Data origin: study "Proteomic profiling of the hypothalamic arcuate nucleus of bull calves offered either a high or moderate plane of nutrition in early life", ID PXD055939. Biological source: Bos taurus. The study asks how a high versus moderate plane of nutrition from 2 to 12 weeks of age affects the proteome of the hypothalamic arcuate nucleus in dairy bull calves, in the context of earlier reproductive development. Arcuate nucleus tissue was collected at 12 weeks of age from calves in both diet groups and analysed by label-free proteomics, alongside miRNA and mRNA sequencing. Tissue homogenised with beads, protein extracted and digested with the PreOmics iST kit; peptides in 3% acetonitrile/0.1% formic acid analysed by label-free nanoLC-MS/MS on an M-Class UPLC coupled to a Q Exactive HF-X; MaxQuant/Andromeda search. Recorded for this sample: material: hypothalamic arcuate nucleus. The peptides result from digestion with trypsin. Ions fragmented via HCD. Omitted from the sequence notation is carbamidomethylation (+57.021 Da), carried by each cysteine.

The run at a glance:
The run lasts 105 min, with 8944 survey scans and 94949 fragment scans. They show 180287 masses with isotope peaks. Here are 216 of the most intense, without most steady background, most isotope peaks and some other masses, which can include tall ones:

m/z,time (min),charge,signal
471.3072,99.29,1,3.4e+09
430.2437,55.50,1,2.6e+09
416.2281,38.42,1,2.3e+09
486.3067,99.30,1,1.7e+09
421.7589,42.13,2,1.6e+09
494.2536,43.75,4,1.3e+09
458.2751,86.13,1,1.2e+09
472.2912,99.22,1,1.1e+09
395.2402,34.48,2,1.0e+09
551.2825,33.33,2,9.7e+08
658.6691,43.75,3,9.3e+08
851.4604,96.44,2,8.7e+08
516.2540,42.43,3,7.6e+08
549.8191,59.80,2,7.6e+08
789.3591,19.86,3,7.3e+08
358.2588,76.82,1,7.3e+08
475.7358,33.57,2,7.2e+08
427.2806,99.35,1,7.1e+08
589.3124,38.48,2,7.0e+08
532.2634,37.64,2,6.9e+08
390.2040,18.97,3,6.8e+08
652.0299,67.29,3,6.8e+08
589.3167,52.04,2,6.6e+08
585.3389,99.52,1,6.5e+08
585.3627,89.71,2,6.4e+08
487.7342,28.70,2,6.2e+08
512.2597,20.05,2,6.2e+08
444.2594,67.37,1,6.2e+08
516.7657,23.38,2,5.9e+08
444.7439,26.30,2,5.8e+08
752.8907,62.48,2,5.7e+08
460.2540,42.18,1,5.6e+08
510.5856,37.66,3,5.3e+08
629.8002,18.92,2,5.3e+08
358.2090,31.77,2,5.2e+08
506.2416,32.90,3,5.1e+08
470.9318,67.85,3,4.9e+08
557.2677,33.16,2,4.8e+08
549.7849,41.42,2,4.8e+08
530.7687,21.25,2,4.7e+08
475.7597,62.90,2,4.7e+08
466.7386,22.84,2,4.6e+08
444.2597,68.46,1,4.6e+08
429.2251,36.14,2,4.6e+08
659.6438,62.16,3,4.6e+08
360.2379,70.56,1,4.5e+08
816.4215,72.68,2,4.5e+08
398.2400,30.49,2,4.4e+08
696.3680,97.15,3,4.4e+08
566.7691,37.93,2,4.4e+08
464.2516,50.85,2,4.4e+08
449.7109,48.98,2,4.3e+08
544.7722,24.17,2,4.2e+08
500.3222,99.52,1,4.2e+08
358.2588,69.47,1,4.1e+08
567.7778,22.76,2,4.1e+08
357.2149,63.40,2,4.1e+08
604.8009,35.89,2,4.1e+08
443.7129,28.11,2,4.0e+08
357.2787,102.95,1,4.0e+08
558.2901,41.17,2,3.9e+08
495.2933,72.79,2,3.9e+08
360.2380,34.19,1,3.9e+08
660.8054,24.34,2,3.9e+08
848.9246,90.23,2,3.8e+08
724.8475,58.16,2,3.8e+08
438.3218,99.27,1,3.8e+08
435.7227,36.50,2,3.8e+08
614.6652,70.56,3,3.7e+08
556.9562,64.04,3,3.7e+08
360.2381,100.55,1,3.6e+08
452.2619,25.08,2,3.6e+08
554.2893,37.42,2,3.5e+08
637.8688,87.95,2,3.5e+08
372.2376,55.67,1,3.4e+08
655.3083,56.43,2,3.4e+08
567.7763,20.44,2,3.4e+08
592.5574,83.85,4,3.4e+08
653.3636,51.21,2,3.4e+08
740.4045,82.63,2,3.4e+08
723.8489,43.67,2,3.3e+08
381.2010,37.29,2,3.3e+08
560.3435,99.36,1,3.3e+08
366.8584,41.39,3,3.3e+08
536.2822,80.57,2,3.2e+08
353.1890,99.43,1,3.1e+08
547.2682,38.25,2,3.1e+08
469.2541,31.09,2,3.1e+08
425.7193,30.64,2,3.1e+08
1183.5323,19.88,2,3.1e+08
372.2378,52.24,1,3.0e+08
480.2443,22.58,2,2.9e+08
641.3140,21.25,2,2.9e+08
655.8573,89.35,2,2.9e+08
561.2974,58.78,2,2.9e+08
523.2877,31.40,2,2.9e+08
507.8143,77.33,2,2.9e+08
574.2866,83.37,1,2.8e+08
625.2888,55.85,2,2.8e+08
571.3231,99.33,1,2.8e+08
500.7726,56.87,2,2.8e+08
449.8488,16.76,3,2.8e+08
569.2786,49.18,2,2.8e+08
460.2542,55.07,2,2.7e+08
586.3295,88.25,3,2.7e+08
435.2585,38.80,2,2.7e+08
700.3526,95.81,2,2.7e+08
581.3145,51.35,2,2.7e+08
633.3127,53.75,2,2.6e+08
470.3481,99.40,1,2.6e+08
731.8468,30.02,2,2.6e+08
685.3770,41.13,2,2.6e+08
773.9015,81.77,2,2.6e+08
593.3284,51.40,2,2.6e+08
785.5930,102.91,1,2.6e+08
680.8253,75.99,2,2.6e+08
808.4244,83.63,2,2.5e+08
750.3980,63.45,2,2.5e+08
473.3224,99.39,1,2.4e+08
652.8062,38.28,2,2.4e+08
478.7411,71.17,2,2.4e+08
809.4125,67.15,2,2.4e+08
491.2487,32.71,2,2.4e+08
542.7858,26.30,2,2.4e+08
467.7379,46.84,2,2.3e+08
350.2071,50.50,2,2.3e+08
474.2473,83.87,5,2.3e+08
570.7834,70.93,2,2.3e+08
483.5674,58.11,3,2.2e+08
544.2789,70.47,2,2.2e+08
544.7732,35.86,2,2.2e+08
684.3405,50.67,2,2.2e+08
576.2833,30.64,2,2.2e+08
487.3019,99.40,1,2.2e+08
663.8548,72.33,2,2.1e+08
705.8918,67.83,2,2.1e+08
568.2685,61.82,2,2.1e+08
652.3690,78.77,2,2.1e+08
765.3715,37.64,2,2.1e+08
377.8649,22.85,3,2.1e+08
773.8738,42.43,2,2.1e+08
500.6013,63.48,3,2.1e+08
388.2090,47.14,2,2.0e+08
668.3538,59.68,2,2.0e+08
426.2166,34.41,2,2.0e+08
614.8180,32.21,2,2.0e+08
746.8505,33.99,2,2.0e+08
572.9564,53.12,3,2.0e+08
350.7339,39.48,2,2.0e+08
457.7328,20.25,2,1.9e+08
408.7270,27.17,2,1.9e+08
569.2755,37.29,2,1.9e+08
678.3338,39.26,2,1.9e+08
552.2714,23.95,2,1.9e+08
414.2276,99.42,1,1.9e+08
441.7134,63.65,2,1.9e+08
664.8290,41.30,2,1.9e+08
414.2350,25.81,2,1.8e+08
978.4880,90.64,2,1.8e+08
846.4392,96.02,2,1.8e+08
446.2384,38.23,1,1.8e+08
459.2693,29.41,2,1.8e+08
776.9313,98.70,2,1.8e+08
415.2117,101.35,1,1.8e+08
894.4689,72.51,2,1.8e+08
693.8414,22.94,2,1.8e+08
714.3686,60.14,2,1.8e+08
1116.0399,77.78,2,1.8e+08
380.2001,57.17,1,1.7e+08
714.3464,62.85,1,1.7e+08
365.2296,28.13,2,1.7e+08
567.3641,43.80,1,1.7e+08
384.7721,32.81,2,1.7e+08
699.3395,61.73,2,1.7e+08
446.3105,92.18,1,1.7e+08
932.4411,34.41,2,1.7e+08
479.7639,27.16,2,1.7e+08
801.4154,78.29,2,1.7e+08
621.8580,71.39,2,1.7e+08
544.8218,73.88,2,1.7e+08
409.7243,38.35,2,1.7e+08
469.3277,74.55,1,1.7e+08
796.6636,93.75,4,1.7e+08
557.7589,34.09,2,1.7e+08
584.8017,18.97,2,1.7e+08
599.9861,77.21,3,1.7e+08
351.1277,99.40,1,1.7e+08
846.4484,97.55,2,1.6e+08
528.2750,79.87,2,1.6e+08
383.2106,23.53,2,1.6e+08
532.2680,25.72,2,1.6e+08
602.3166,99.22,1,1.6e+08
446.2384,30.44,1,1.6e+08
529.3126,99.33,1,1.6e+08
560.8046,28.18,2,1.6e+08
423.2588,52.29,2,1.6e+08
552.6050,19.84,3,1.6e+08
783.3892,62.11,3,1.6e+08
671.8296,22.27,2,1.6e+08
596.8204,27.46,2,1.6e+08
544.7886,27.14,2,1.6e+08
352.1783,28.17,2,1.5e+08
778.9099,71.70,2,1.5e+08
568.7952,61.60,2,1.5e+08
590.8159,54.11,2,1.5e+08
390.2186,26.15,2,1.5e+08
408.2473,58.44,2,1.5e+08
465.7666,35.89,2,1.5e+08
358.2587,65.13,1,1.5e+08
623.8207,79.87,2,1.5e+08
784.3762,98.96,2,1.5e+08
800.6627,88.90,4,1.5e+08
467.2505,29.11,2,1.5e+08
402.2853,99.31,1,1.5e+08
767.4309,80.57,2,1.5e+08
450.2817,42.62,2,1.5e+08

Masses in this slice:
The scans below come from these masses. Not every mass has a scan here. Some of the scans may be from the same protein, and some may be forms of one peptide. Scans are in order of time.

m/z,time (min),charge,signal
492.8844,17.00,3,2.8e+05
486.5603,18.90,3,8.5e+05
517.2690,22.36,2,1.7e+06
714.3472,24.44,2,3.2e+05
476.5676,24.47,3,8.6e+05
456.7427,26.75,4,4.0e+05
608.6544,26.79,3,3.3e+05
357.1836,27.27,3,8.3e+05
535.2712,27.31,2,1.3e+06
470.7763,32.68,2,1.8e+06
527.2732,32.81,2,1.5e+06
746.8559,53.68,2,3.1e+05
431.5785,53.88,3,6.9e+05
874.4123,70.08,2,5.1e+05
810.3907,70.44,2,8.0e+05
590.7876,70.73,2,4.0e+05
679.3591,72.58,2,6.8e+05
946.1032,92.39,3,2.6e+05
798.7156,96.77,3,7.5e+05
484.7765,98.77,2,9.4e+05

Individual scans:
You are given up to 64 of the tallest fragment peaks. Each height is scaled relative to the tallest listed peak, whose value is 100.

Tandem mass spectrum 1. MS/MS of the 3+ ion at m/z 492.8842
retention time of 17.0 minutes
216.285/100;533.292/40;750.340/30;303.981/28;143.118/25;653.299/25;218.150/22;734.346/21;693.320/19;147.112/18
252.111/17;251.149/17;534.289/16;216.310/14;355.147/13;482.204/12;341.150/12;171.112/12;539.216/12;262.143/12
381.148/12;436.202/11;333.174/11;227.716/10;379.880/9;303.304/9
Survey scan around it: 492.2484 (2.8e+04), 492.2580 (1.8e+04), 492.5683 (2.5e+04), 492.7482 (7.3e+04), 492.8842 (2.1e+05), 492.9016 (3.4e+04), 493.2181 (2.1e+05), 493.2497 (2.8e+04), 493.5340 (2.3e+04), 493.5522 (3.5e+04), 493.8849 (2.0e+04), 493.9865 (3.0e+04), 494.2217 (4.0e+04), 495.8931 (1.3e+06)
Putative peptide: NHETGTSGCSIDAK
Estimated confidence: 99%
Could also be: -
Protein: Centrosomal protein of 170 kDa (CEP170, A0A3Q1MBV9)
Matched peaks: 533.292 y5; 750.340 y7; 218.150 y2; 693.320 y6; 147.112 y1; 252.111 b2; 355.147 b7-H2O^2; 482.204 b4; 539.216 b5; 381.148 b3; 333.174 y3

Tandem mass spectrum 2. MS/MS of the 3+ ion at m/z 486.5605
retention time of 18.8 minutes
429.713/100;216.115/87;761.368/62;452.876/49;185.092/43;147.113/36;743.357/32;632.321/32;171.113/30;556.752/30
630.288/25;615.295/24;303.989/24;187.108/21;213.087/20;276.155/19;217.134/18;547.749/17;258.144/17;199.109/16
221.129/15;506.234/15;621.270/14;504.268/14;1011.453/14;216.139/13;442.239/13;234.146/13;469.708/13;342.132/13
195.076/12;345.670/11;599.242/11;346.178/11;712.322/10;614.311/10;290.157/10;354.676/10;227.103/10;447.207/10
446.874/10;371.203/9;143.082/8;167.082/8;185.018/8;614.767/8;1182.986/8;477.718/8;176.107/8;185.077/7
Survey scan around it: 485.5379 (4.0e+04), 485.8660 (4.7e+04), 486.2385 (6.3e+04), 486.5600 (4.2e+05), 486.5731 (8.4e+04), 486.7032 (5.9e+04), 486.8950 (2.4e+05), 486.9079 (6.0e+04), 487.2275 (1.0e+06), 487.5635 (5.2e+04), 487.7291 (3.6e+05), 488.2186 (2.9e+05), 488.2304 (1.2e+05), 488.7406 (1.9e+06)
Putative peptide: TPFTSTDEHAHSK
Estimated confidence: 99%
Could also be: -
Protein: Centrosomal protein of 170 kDa (CEP170, A0A3Q1MBV9)
Matched peaks: 452.876 y12^3; 147.113 y1; 171.113 a2; 556.752 y10^2; 630.288 y11^2; 547.749 y10-H2O^2; 199.109 b2; 506.234 y9^2; 1011.453 y9; 442.239 y4; 234.146 y2; 345.670 y6-H2O^2; 346.178 b3; 290.157 y5^2; 354.676 y6^2; 371.203 y3

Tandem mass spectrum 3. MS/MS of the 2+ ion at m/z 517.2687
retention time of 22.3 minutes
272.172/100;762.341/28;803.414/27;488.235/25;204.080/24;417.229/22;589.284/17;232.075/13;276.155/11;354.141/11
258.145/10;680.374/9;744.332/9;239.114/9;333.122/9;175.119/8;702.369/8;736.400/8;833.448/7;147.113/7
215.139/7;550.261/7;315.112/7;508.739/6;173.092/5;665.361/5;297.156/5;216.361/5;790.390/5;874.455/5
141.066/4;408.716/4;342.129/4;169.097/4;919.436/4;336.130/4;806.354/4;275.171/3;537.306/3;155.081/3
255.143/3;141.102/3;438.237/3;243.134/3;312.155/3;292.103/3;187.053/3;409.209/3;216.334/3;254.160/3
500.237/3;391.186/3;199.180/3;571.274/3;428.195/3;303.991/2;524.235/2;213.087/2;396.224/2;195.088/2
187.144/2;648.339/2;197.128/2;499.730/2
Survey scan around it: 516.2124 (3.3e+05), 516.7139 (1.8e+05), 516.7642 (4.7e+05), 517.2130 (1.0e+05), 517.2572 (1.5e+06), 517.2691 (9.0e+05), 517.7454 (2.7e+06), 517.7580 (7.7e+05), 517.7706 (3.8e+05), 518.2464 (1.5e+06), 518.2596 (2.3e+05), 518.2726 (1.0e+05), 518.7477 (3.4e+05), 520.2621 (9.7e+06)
Putative peptide: EAPAQVYQK
Estimated confidence: 99%
Could also be: -
Protein: Centrosomal protein of 170 kDa (CEP170, A0A3Q1MBV9)
Matched peaks: 417.229 y7^2; 258.145 y2-NH3; 736.400 y6; 833.448 y7; 147.113 y1; 173.092 a2; 665.361 y5; 408.716 y7-NH3^2; 275.171 y2; 537.306 y4; 438.237 y3; 648.339 y5-NH3
Likely co-fragmented peptide: HTDPVPDPR, charge 2, m/z 517.26; its peaks: 175.119 y1; 239.114 b2; 272.172 y2; 354.141 b3; 550.261 b5; 680.374 y6; 762.341 b7

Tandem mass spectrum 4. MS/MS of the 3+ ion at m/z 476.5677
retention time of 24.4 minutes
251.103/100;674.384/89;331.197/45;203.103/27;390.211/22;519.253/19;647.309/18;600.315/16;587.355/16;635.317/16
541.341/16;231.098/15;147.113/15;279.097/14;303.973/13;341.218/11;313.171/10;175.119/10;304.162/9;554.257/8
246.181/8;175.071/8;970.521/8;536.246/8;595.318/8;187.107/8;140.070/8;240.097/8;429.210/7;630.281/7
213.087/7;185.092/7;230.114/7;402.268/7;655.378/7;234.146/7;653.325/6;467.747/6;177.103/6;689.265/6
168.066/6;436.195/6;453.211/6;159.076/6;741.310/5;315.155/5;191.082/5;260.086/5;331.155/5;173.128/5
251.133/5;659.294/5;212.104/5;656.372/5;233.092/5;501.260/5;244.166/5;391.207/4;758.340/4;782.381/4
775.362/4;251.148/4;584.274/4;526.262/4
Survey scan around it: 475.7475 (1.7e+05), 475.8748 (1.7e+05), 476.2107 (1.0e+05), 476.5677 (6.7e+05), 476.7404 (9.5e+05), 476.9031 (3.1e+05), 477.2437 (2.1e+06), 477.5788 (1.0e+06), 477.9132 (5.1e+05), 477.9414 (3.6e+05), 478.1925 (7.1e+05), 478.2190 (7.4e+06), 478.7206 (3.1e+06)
Putative peptide: DSLHTVQQETNR
Estimated confidence: 99%
Could also be: -
Protein: t-SNARE domain containing 1 (TSNARE1, A0A3Q1MIK3)
Matched peaks: 390.211 y3; 519.253 y4; 647.309 y5; 635.317 b6-H2O; 175.119 y1; 554.257 b5; 175.071 a2; 536.246 b5-H2O; 429.210 y7-NH3^2; 630.281 y5-NH3; 653.325 b6; 453.211 b4; 315.155 y5-H2O^2; 758.340 y6-NH3; 775.362 y6; 526.262 a5

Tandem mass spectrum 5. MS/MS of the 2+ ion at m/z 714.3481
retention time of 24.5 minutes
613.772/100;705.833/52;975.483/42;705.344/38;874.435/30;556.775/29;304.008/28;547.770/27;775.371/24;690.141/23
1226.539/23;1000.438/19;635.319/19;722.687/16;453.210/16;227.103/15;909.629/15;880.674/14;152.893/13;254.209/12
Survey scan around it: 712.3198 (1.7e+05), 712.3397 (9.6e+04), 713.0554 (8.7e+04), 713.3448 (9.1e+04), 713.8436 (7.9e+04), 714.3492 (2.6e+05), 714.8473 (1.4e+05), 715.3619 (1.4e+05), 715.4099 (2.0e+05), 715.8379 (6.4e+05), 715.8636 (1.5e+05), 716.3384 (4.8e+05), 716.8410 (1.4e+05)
Putative peptide: DSLHTVQQETNR
Estimated confidence: 90%
Could also be: -
Protein: t-SNARE domain containing 1 (TSNARE1, A0A3Q1MIK3)
Matched peaks: 705.833 prec-NH3^2; 975.483 y8; 705.344 prec-H2O^2; 874.435 y7; 556.775 y9^2; 547.770 y9-H2O^2; 775.371 y6; 635.319 b6-H2O; 453.210 b4

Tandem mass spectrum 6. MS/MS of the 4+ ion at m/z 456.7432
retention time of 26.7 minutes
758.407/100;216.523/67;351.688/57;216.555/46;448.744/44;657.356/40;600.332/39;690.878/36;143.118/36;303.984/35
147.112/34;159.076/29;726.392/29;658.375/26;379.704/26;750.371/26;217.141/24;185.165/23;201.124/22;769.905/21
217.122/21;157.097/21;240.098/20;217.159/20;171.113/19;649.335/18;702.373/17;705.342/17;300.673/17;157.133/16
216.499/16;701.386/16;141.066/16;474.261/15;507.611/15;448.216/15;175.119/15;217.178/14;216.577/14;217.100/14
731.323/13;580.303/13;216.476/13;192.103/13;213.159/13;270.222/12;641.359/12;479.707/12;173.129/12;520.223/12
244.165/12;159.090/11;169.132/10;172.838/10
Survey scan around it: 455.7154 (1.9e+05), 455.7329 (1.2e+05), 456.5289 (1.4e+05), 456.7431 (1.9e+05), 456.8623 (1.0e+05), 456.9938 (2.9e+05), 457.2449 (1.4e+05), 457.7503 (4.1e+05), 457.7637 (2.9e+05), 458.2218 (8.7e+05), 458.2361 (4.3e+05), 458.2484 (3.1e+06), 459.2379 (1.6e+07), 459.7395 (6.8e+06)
Putative peptide: VADSATEVQHKPTEALK
Estimated confidence: 90%
Could also be: -
Protein: Centrosomal protein of 170 kDa (CEP170, A0A3Q1MBV9)
Matched peaks: 690.878 y12^2; 143.118 a2; 147.112 y1; 726.392 y13^2; 658.375 y6; 769.905 y14^2; 171.113 b2; 641.359 y6-NH3

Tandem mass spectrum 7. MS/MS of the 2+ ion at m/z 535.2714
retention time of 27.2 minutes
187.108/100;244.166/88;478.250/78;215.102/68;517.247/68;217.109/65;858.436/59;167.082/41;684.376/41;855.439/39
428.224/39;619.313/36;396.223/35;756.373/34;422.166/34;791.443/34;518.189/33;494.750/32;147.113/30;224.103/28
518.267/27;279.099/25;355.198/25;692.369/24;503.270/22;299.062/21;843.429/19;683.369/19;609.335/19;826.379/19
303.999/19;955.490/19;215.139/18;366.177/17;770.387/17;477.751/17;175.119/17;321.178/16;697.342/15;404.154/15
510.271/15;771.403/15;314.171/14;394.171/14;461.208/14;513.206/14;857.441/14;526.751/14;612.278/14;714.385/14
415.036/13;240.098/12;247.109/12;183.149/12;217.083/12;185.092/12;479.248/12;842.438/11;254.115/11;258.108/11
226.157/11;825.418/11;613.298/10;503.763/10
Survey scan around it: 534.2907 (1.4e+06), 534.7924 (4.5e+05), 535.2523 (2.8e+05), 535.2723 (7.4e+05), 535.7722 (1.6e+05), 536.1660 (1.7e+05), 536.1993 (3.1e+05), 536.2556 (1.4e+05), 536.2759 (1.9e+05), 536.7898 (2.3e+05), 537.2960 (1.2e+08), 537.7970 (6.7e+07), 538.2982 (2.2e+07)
Putative peptide: DVVM(ox)VHEPK
Estimated confidence: 99%
Could also be: -
Protein: Kinesin-like protein KIF2A (KIF2A, Q2NL05)
Matched peaks: 187.108 a2; 244.166 y2; 215.102 b2; 855.439 y7; 428.224 y7^2; 396.223 y7-CH4SO^2; 756.373 y6; 791.443 y7-CH4SO; 147.113 y1; 355.198 y3-H2O; 692.369 y6-CH4SO; 503.270 prec-CH4SO^2; 609.335 y5; 826.379 b7; 366.177 internal VHE; 477.751 y8^2; 697.342 b6; 510.271 y4; 314.171 b3; 461.208 b4; 526.751 prec-NH3^2; 226.157 y2-H2O

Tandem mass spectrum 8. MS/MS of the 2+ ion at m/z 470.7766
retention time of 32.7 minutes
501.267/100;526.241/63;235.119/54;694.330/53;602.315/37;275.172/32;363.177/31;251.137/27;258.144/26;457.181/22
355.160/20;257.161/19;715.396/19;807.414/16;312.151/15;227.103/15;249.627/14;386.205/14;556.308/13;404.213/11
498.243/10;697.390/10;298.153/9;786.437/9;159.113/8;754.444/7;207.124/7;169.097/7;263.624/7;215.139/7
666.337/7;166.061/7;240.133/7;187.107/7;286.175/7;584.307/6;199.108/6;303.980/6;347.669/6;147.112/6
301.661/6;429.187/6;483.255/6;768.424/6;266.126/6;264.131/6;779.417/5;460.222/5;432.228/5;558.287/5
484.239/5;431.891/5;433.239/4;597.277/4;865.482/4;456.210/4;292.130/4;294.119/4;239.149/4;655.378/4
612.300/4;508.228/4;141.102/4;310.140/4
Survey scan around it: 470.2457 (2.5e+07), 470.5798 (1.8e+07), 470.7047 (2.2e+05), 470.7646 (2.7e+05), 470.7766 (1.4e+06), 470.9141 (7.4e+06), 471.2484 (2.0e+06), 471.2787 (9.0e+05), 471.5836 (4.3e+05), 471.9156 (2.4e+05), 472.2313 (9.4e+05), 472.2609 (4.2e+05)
Putative peptide: SVVVPSGAPK
Estimated confidence: 80%
Could also be: PKLTPQEK (15%)
More than one peptide fits the precursor and some of the fragments.
Protein: a variant or close relative of GSPT1 protein (GSPT1, A7YWL9), if the peptide is right
Matched peaks under the best match: 556.308 y6; 697.390 b8; 159.113 a2; 754.444 y8; 169.097 b2-H2O; 187.107 b2; 286.175 b3; 147.112 y1; 655.378 y7
Likely co-fragmented peptide: PHQYPALTPEQK, charge 3, m/z 470.25; its peaks: 235.119 b2; 275.172 y2; 363.177 b3; 404.213 y3; 501.267 y4; 526.241 b4; 602.315 y5; 694.330 b6; 715.396 y6; 786.437 y7; 807.414 b7

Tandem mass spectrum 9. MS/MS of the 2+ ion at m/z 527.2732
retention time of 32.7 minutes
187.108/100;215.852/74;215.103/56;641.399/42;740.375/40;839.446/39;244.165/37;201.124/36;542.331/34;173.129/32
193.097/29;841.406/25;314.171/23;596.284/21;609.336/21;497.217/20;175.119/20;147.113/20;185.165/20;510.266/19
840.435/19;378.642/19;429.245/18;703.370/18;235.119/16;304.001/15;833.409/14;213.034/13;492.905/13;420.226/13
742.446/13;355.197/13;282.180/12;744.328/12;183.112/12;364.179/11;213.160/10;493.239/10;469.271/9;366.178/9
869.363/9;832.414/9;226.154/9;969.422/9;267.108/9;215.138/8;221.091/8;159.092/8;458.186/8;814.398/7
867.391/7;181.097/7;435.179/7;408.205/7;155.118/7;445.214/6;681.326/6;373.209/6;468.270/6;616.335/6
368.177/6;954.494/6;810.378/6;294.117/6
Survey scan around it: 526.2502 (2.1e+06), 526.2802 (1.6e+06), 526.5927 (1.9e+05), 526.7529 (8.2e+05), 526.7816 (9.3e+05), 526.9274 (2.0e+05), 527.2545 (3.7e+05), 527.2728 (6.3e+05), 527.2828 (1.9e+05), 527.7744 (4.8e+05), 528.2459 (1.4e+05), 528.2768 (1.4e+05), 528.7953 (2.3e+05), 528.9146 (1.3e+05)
Compared with scan 7, this peptide measures about 16.00 Da lighter. The peaks in common include that scan's b2, b3, y1, y2, y4 and y5. Moved by the same mass, divided by the ion's charge: scan 7's b4 to 445.214, b7 to 810.378, y6 to 740.375, y7 to 839.446, y7^2 to 420.226.
Putative peptide: DVVMVHEPK
Estimated confidence: 99%
Could also be: -
Protein: Kinesin-like protein KIF2A (KIF2A, Q2NL05)
Matched peaks: 187.108 a2; 215.103 b2; 740.375 y6; 839.446 y7; 244.165 y2; 314.171 b3; 609.336 y5; 497.217 internal MVHE; 147.113 y1; 510.266 y4; 420.226 y7^2; 355.197 y3-H2O; 493.239 y4-NH3; 366.178 internal VHE; 226.154 y2-H2O; 445.214 b4; 373.209 y3; 368.177 internal MVH; 810.378 b7

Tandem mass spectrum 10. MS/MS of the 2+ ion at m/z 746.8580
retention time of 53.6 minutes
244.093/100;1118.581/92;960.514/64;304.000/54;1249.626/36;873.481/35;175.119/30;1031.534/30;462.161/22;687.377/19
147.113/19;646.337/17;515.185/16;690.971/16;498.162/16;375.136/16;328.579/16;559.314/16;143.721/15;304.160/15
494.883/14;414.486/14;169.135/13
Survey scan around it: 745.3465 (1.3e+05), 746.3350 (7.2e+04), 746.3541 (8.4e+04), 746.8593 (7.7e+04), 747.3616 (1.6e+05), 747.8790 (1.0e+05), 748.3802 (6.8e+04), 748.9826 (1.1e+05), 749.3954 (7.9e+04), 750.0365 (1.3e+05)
Putative peptide: DQMSASSVQALAER
Estimated confidence: 99%
Could also be: -
Protein: STX6 protein (STX6, A2VE18)
Matched peaks: 244.093 b2; 1118.581 y11; 960.514 y9; 1249.626 y12; 873.481 y8; 175.119 y1; 1031.534 y10; 462.161 b4; 687.377 y6; 515.185 b5-H2O; 375.136 b3; 559.314 y5; 304.160 y2

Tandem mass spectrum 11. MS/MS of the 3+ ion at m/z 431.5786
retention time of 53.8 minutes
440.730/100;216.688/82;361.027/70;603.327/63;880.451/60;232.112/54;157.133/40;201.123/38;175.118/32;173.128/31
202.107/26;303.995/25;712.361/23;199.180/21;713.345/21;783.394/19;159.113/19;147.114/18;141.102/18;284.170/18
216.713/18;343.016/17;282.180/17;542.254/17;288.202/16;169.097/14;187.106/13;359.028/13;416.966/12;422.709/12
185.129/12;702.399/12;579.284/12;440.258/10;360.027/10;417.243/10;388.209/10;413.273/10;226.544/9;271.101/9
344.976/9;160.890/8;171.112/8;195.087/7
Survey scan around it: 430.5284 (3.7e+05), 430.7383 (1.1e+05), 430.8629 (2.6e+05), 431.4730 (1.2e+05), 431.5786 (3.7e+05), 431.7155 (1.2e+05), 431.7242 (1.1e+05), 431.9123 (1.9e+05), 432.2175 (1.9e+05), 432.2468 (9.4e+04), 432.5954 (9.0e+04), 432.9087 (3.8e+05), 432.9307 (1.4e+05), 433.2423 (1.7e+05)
Putative peptide: VSLLPAAEEVHK
Estimated confidence: 99%
Could also be: -
Protein: ITPR interacting domain containing 2 (ITPRID2, A0A3Q1LNI4)
Matched peaks: 440.730 y8^2; 880.451 y8; 712.361 y6; 783.394 y7; 159.113 a2; 147.114 y1; 284.170 y2; 282.180 b3-H2O; 169.097 b2-H2O; 187.106 b2; 413.273 b4

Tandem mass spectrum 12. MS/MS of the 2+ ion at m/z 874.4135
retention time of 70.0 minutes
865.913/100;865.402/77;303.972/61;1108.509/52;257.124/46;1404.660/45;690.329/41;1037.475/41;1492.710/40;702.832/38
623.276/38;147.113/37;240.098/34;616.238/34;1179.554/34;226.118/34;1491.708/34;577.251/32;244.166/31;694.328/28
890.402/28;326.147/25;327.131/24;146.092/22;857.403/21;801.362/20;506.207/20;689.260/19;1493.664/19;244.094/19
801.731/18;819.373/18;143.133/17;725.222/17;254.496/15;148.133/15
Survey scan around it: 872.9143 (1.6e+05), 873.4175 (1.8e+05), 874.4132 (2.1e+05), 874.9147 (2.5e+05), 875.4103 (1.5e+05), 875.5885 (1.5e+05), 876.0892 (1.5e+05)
Putative peptide: QQSPQAAFAELADDEK
Estimated confidence: 99%
Could also be: -
Protein: t-SNARE domain containing 1 (TSNARE1, A0A3Q1MIK3)
Matched peaks: 865.402 prec-H2O^2; 1108.509 y10; 257.124 b2; 1404.660 y13; 690.329 y6; 1037.475 y9; 1492.710 y14 isotope; 702.832 y13^2; 623.276 b6-NH3; 147.113 y1; 240.098 b2-NH3; 1179.554 y11; 226.118 internal PQ; 1491.708 y14; 577.251 y5; 890.402 y8; 326.147 b3-H2O; 327.131 b3-NH3; 801.362 y7-H2O; 506.207 y4; 819.373 y7

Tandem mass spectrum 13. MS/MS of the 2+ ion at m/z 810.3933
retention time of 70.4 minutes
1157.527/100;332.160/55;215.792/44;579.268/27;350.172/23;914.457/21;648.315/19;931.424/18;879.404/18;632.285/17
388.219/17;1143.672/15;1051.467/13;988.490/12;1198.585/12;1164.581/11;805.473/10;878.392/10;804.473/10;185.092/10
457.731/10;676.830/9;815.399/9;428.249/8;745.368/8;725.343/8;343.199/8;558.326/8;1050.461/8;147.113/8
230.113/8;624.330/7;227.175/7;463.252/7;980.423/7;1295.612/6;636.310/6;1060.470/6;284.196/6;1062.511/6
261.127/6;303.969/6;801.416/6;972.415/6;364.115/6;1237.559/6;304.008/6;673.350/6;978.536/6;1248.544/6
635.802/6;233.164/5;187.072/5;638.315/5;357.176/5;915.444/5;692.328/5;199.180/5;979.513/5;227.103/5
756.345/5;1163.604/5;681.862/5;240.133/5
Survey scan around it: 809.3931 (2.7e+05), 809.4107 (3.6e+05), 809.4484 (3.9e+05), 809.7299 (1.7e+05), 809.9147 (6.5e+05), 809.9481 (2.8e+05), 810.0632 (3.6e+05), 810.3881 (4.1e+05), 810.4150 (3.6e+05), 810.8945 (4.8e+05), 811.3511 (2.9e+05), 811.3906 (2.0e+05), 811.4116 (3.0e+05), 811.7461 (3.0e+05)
Putative peptide: TTFLPEGELPECAR
Estimated confidence: 90%
Could also be: -
Protein: DNA damage inducible 1 homolog 2 (DDI2, G3MYQ6)
Matched peaks: 1157.527 y10; 332.160 b3-H2O; 579.268 y10^2; 350.172 b3; 931.424 y8; 632.285 y5; 988.490 b9; 185.092 b2-H2O; 745.368 y6; 463.252 b4; 636.310 y11^2 isotope; 1060.470 y9; 635.802 y11^2

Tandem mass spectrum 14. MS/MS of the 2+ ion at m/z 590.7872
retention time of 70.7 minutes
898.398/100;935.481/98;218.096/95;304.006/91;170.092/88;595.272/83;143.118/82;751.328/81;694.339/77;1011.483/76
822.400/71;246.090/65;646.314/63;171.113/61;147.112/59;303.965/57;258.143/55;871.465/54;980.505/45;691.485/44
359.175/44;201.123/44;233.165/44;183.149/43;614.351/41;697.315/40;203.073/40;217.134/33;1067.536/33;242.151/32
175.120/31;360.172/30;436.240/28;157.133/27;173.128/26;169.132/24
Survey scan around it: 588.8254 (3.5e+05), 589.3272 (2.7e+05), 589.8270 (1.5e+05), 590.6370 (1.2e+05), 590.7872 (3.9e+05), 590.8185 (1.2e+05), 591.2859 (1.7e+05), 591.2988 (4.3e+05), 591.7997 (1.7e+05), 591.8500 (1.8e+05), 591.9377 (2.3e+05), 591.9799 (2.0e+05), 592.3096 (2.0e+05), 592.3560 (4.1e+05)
Putative peptide: NMLQVFGDEK
Estimated confidence: 99%
Could also be: -
Protein: Palmitoyltransferase (ZDHHC2, G3MXF3)
Matched peaks: 935.481 y8; 218.096 a2; 595.272 y5; 694.339 y6; 822.400 y7; 246.090 b2; 147.112 y1; 258.143 y2-H2O; 359.175 b3

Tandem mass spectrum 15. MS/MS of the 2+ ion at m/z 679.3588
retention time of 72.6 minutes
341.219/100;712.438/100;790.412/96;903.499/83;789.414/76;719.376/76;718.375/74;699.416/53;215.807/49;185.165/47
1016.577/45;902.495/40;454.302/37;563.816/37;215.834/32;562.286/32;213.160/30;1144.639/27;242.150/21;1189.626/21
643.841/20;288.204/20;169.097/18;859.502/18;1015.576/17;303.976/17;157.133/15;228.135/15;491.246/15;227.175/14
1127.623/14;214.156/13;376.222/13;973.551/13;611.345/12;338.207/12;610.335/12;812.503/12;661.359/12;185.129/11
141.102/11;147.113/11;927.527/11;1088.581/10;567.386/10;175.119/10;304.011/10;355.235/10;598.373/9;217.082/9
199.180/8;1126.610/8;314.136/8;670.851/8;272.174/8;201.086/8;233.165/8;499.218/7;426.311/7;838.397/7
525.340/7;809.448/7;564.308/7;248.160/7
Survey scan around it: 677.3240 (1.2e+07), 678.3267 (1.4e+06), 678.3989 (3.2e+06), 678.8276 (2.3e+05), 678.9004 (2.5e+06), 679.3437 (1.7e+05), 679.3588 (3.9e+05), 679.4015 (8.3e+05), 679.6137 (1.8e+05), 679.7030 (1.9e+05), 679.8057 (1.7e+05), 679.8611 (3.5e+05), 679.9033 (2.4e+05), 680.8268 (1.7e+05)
Putative peptide: APTDNFPVVEIR
Estimated confidence: 99%
Could also be: -
Protein: Gap junction gamma-3 protein (GJC3, A3KN25)
Matched peaks: 712.438 y6; 242.150 a3; 1189.626 y10; 643.841 y11^2; 288.204 y2; 169.097 b2; 859.502 y7; 973.551 y8; 141.102 a2; 1088.581 y9; 175.119 y1; 670.851 prec-NH3^2; 499.218 b5
Likely co-fragmented peptide: IVQLLAGVADQTK, charge 2, m/z 678.40; its peaks: 147.113 y1; 213.160 b2; 248.160 y2; 341.219 b3; 376.222 y3; 454.302 b4; 491.246 y4; 562.286 y5; 567.386 b5; 661.359 y6; 718.375 y7; 789.414 y8; 902.495 y9; 1015.576 y10

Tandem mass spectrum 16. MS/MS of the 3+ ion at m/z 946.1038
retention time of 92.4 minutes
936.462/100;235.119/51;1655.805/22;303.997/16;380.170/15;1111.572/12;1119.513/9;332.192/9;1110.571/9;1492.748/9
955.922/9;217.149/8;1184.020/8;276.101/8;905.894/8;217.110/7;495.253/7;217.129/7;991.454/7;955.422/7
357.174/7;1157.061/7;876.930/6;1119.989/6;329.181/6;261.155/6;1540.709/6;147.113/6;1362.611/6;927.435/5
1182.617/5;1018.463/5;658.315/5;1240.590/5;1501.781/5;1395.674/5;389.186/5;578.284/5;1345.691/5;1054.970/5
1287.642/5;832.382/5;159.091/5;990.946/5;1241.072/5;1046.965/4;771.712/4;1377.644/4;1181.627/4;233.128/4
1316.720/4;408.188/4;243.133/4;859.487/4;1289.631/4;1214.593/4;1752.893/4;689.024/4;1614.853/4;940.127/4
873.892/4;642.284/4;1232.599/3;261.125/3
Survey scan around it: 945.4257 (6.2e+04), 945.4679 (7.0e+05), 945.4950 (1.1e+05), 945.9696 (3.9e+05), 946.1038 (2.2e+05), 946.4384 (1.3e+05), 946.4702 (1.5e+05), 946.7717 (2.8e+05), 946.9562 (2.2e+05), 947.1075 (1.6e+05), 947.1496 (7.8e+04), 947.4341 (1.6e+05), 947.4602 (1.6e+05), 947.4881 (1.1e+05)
Putative peptide: IGGELEEQAVM(ox)LDDFSHELESTQSR
Estimated confidence: 90%
Could also be: -
Protein: STX6 protein (STX6, A2VE18)
Matched peaks: 1119.513 y19^2; 955.922 y16^2 isotope; 1184.020 y20^2; 905.894 y15^2; 991.454 y17^2 isotope; 955.422 y16^2; 357.174 b4; 329.181 a4; 927.435 b9; 578.284 y5; 1054.970 y18^2; 832.382 y14^2; 990.946 y17^2; 873.892 y15-CH4SO^2
Likely co-fragmented peptide: HPYFYAPELLYYANK, charge 2, m/z 944.97; its peaks: 147.113 y1; 235.119 b2; 261.155 y2; 332.192 y3; 495.253 y4; 658.315 y5; 1110.571 y9

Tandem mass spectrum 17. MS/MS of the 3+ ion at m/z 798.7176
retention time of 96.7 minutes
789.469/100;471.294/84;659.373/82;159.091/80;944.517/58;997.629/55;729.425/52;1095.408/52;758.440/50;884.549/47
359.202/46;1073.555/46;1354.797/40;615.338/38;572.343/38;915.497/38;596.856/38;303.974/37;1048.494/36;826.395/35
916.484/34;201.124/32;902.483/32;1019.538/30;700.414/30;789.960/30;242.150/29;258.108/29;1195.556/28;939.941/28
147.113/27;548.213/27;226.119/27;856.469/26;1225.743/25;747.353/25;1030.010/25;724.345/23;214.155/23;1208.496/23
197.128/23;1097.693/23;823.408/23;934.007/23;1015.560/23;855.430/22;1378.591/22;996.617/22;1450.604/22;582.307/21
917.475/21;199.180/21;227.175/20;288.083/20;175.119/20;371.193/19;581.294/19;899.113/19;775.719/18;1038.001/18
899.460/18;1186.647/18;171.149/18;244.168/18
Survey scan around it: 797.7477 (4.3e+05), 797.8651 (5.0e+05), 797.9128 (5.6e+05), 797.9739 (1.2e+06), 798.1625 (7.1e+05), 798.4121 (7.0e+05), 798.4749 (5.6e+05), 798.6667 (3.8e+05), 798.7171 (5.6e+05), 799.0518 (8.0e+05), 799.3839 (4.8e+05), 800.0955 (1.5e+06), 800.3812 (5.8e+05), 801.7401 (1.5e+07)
Putative peptide: AGM(ox)SM(ox)EQAQELLEWVSTPQVK
Estimated confidence: 90%
Could also be: -
Protein: Glutathione S-transferase kappa (GSTK1, A0AAA9TW47)
Matched peaks: 471.294 y4; 659.373 y6; 159.091 imm W; 944.517 y8; 1095.408 b10; 758.440 y7; 1073.555 y9; 572.343 y5; 147.113 y1; 1208.496 b11; 1450.604 b13; 371.193 internal QEL; 1186.647 y10

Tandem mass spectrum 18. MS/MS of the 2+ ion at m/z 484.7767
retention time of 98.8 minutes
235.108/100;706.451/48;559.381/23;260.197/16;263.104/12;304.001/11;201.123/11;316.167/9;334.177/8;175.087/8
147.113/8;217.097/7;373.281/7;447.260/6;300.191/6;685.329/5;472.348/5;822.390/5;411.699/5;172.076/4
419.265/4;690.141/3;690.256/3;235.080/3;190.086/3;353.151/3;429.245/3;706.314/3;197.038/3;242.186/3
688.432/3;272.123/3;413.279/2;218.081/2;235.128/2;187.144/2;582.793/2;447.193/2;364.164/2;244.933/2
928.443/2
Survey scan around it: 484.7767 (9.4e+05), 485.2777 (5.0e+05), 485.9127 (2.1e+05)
Putative peptide: DFFSVILK
Estimated confidence: 99%
Could also be: -
Protein: Glutathione S-transferase kappa (GSTK1, A0AAA9TW47)
Matched peaks: 235.108 a2; 706.451 y6; 559.381 y5; 260.197 y2; 263.104 b2; 316.167 internal FSV-H2O; 334.177 internal FSV; 147.113 y1; 373.281 y3; 447.260 internal FSVI; 300.191 internal SVI; 472.348 y4; 242.186 y2-H2O; 688.432 y6-H2O; 413.279 internal SVIL

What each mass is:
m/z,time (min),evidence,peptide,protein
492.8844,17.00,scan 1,NHETGTSGCSIDAK,CEP170
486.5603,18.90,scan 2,TPFTSTDEHAHSK,CEP170
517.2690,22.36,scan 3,EAPAQVYQK,CEP170
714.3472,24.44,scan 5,DSLHTVQQETNR,TSNARE1
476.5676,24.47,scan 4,DSLHTVQQETNR,TSNARE1
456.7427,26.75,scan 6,VADSATEVQHKPTEALK,CEP170
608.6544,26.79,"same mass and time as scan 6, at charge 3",VADSATEVQHKPTEALK,CEP170
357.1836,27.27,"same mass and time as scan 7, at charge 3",DVVM(ox)VHEPK,KIF2A
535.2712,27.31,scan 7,DVVM(ox)VHEPK,KIF2A
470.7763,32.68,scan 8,SVVVPSGAPK (uncertain),"a variant or close relative of GSPT1, if the peptide is right"
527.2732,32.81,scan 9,DVVMVHEPK,KIF2A
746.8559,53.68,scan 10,DQMSASSVQALAER,STX6
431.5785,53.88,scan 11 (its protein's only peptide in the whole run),VSLLPAAEEVHK,ITPRID2 (rests on one peptide)
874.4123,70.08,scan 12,QQSPQAAFAELADDEK,TSNARE1
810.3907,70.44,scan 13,TTFLPEGELPECAR,DDI2
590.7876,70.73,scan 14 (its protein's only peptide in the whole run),NMLQVFGDEK,ZDHHC2 (rests on one peptide)
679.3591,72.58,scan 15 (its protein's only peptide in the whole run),APTDNFPVVEIR,GJC3 (rests on one peptide)
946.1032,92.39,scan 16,IGGELEEQAVM(ox)LDDFSHELESTQSR,STX6
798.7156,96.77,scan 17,AGM(ox)SM(ox)EQAQELLEWVSTPQVK,GSTK1
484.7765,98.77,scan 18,DFFSVILK,GSTK1

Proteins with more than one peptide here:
- Scans 1, 2, 3 and 6: 4 peptides of Centrosomal protein of 170 kDa (CEP170, A0A3Q1MBV9). These scans cover residues 143-159, 204-217, 743-751 and 1118-1130 of its 1647 residues.
- Scans 4, 5 and 12: 2 peptides of t-SNARE domain containing 1 (TSNARE1, A0A3Q1MIK3). These scans cover residues 283-294 and 359-374 of its 775 residues.
- Scans 10 and 16: 2 peptides of STX6 protein (STX6, A2VE18). These scans cover residues 104-117 and 190-214 of its 255 residues.
- Scans 17 and 18: 2 peptides of Glutathione S-transferase kappa (GSTK1, A0AAA9TW47). These scans cover residues 86-93 and 145-165 of its 226 residues.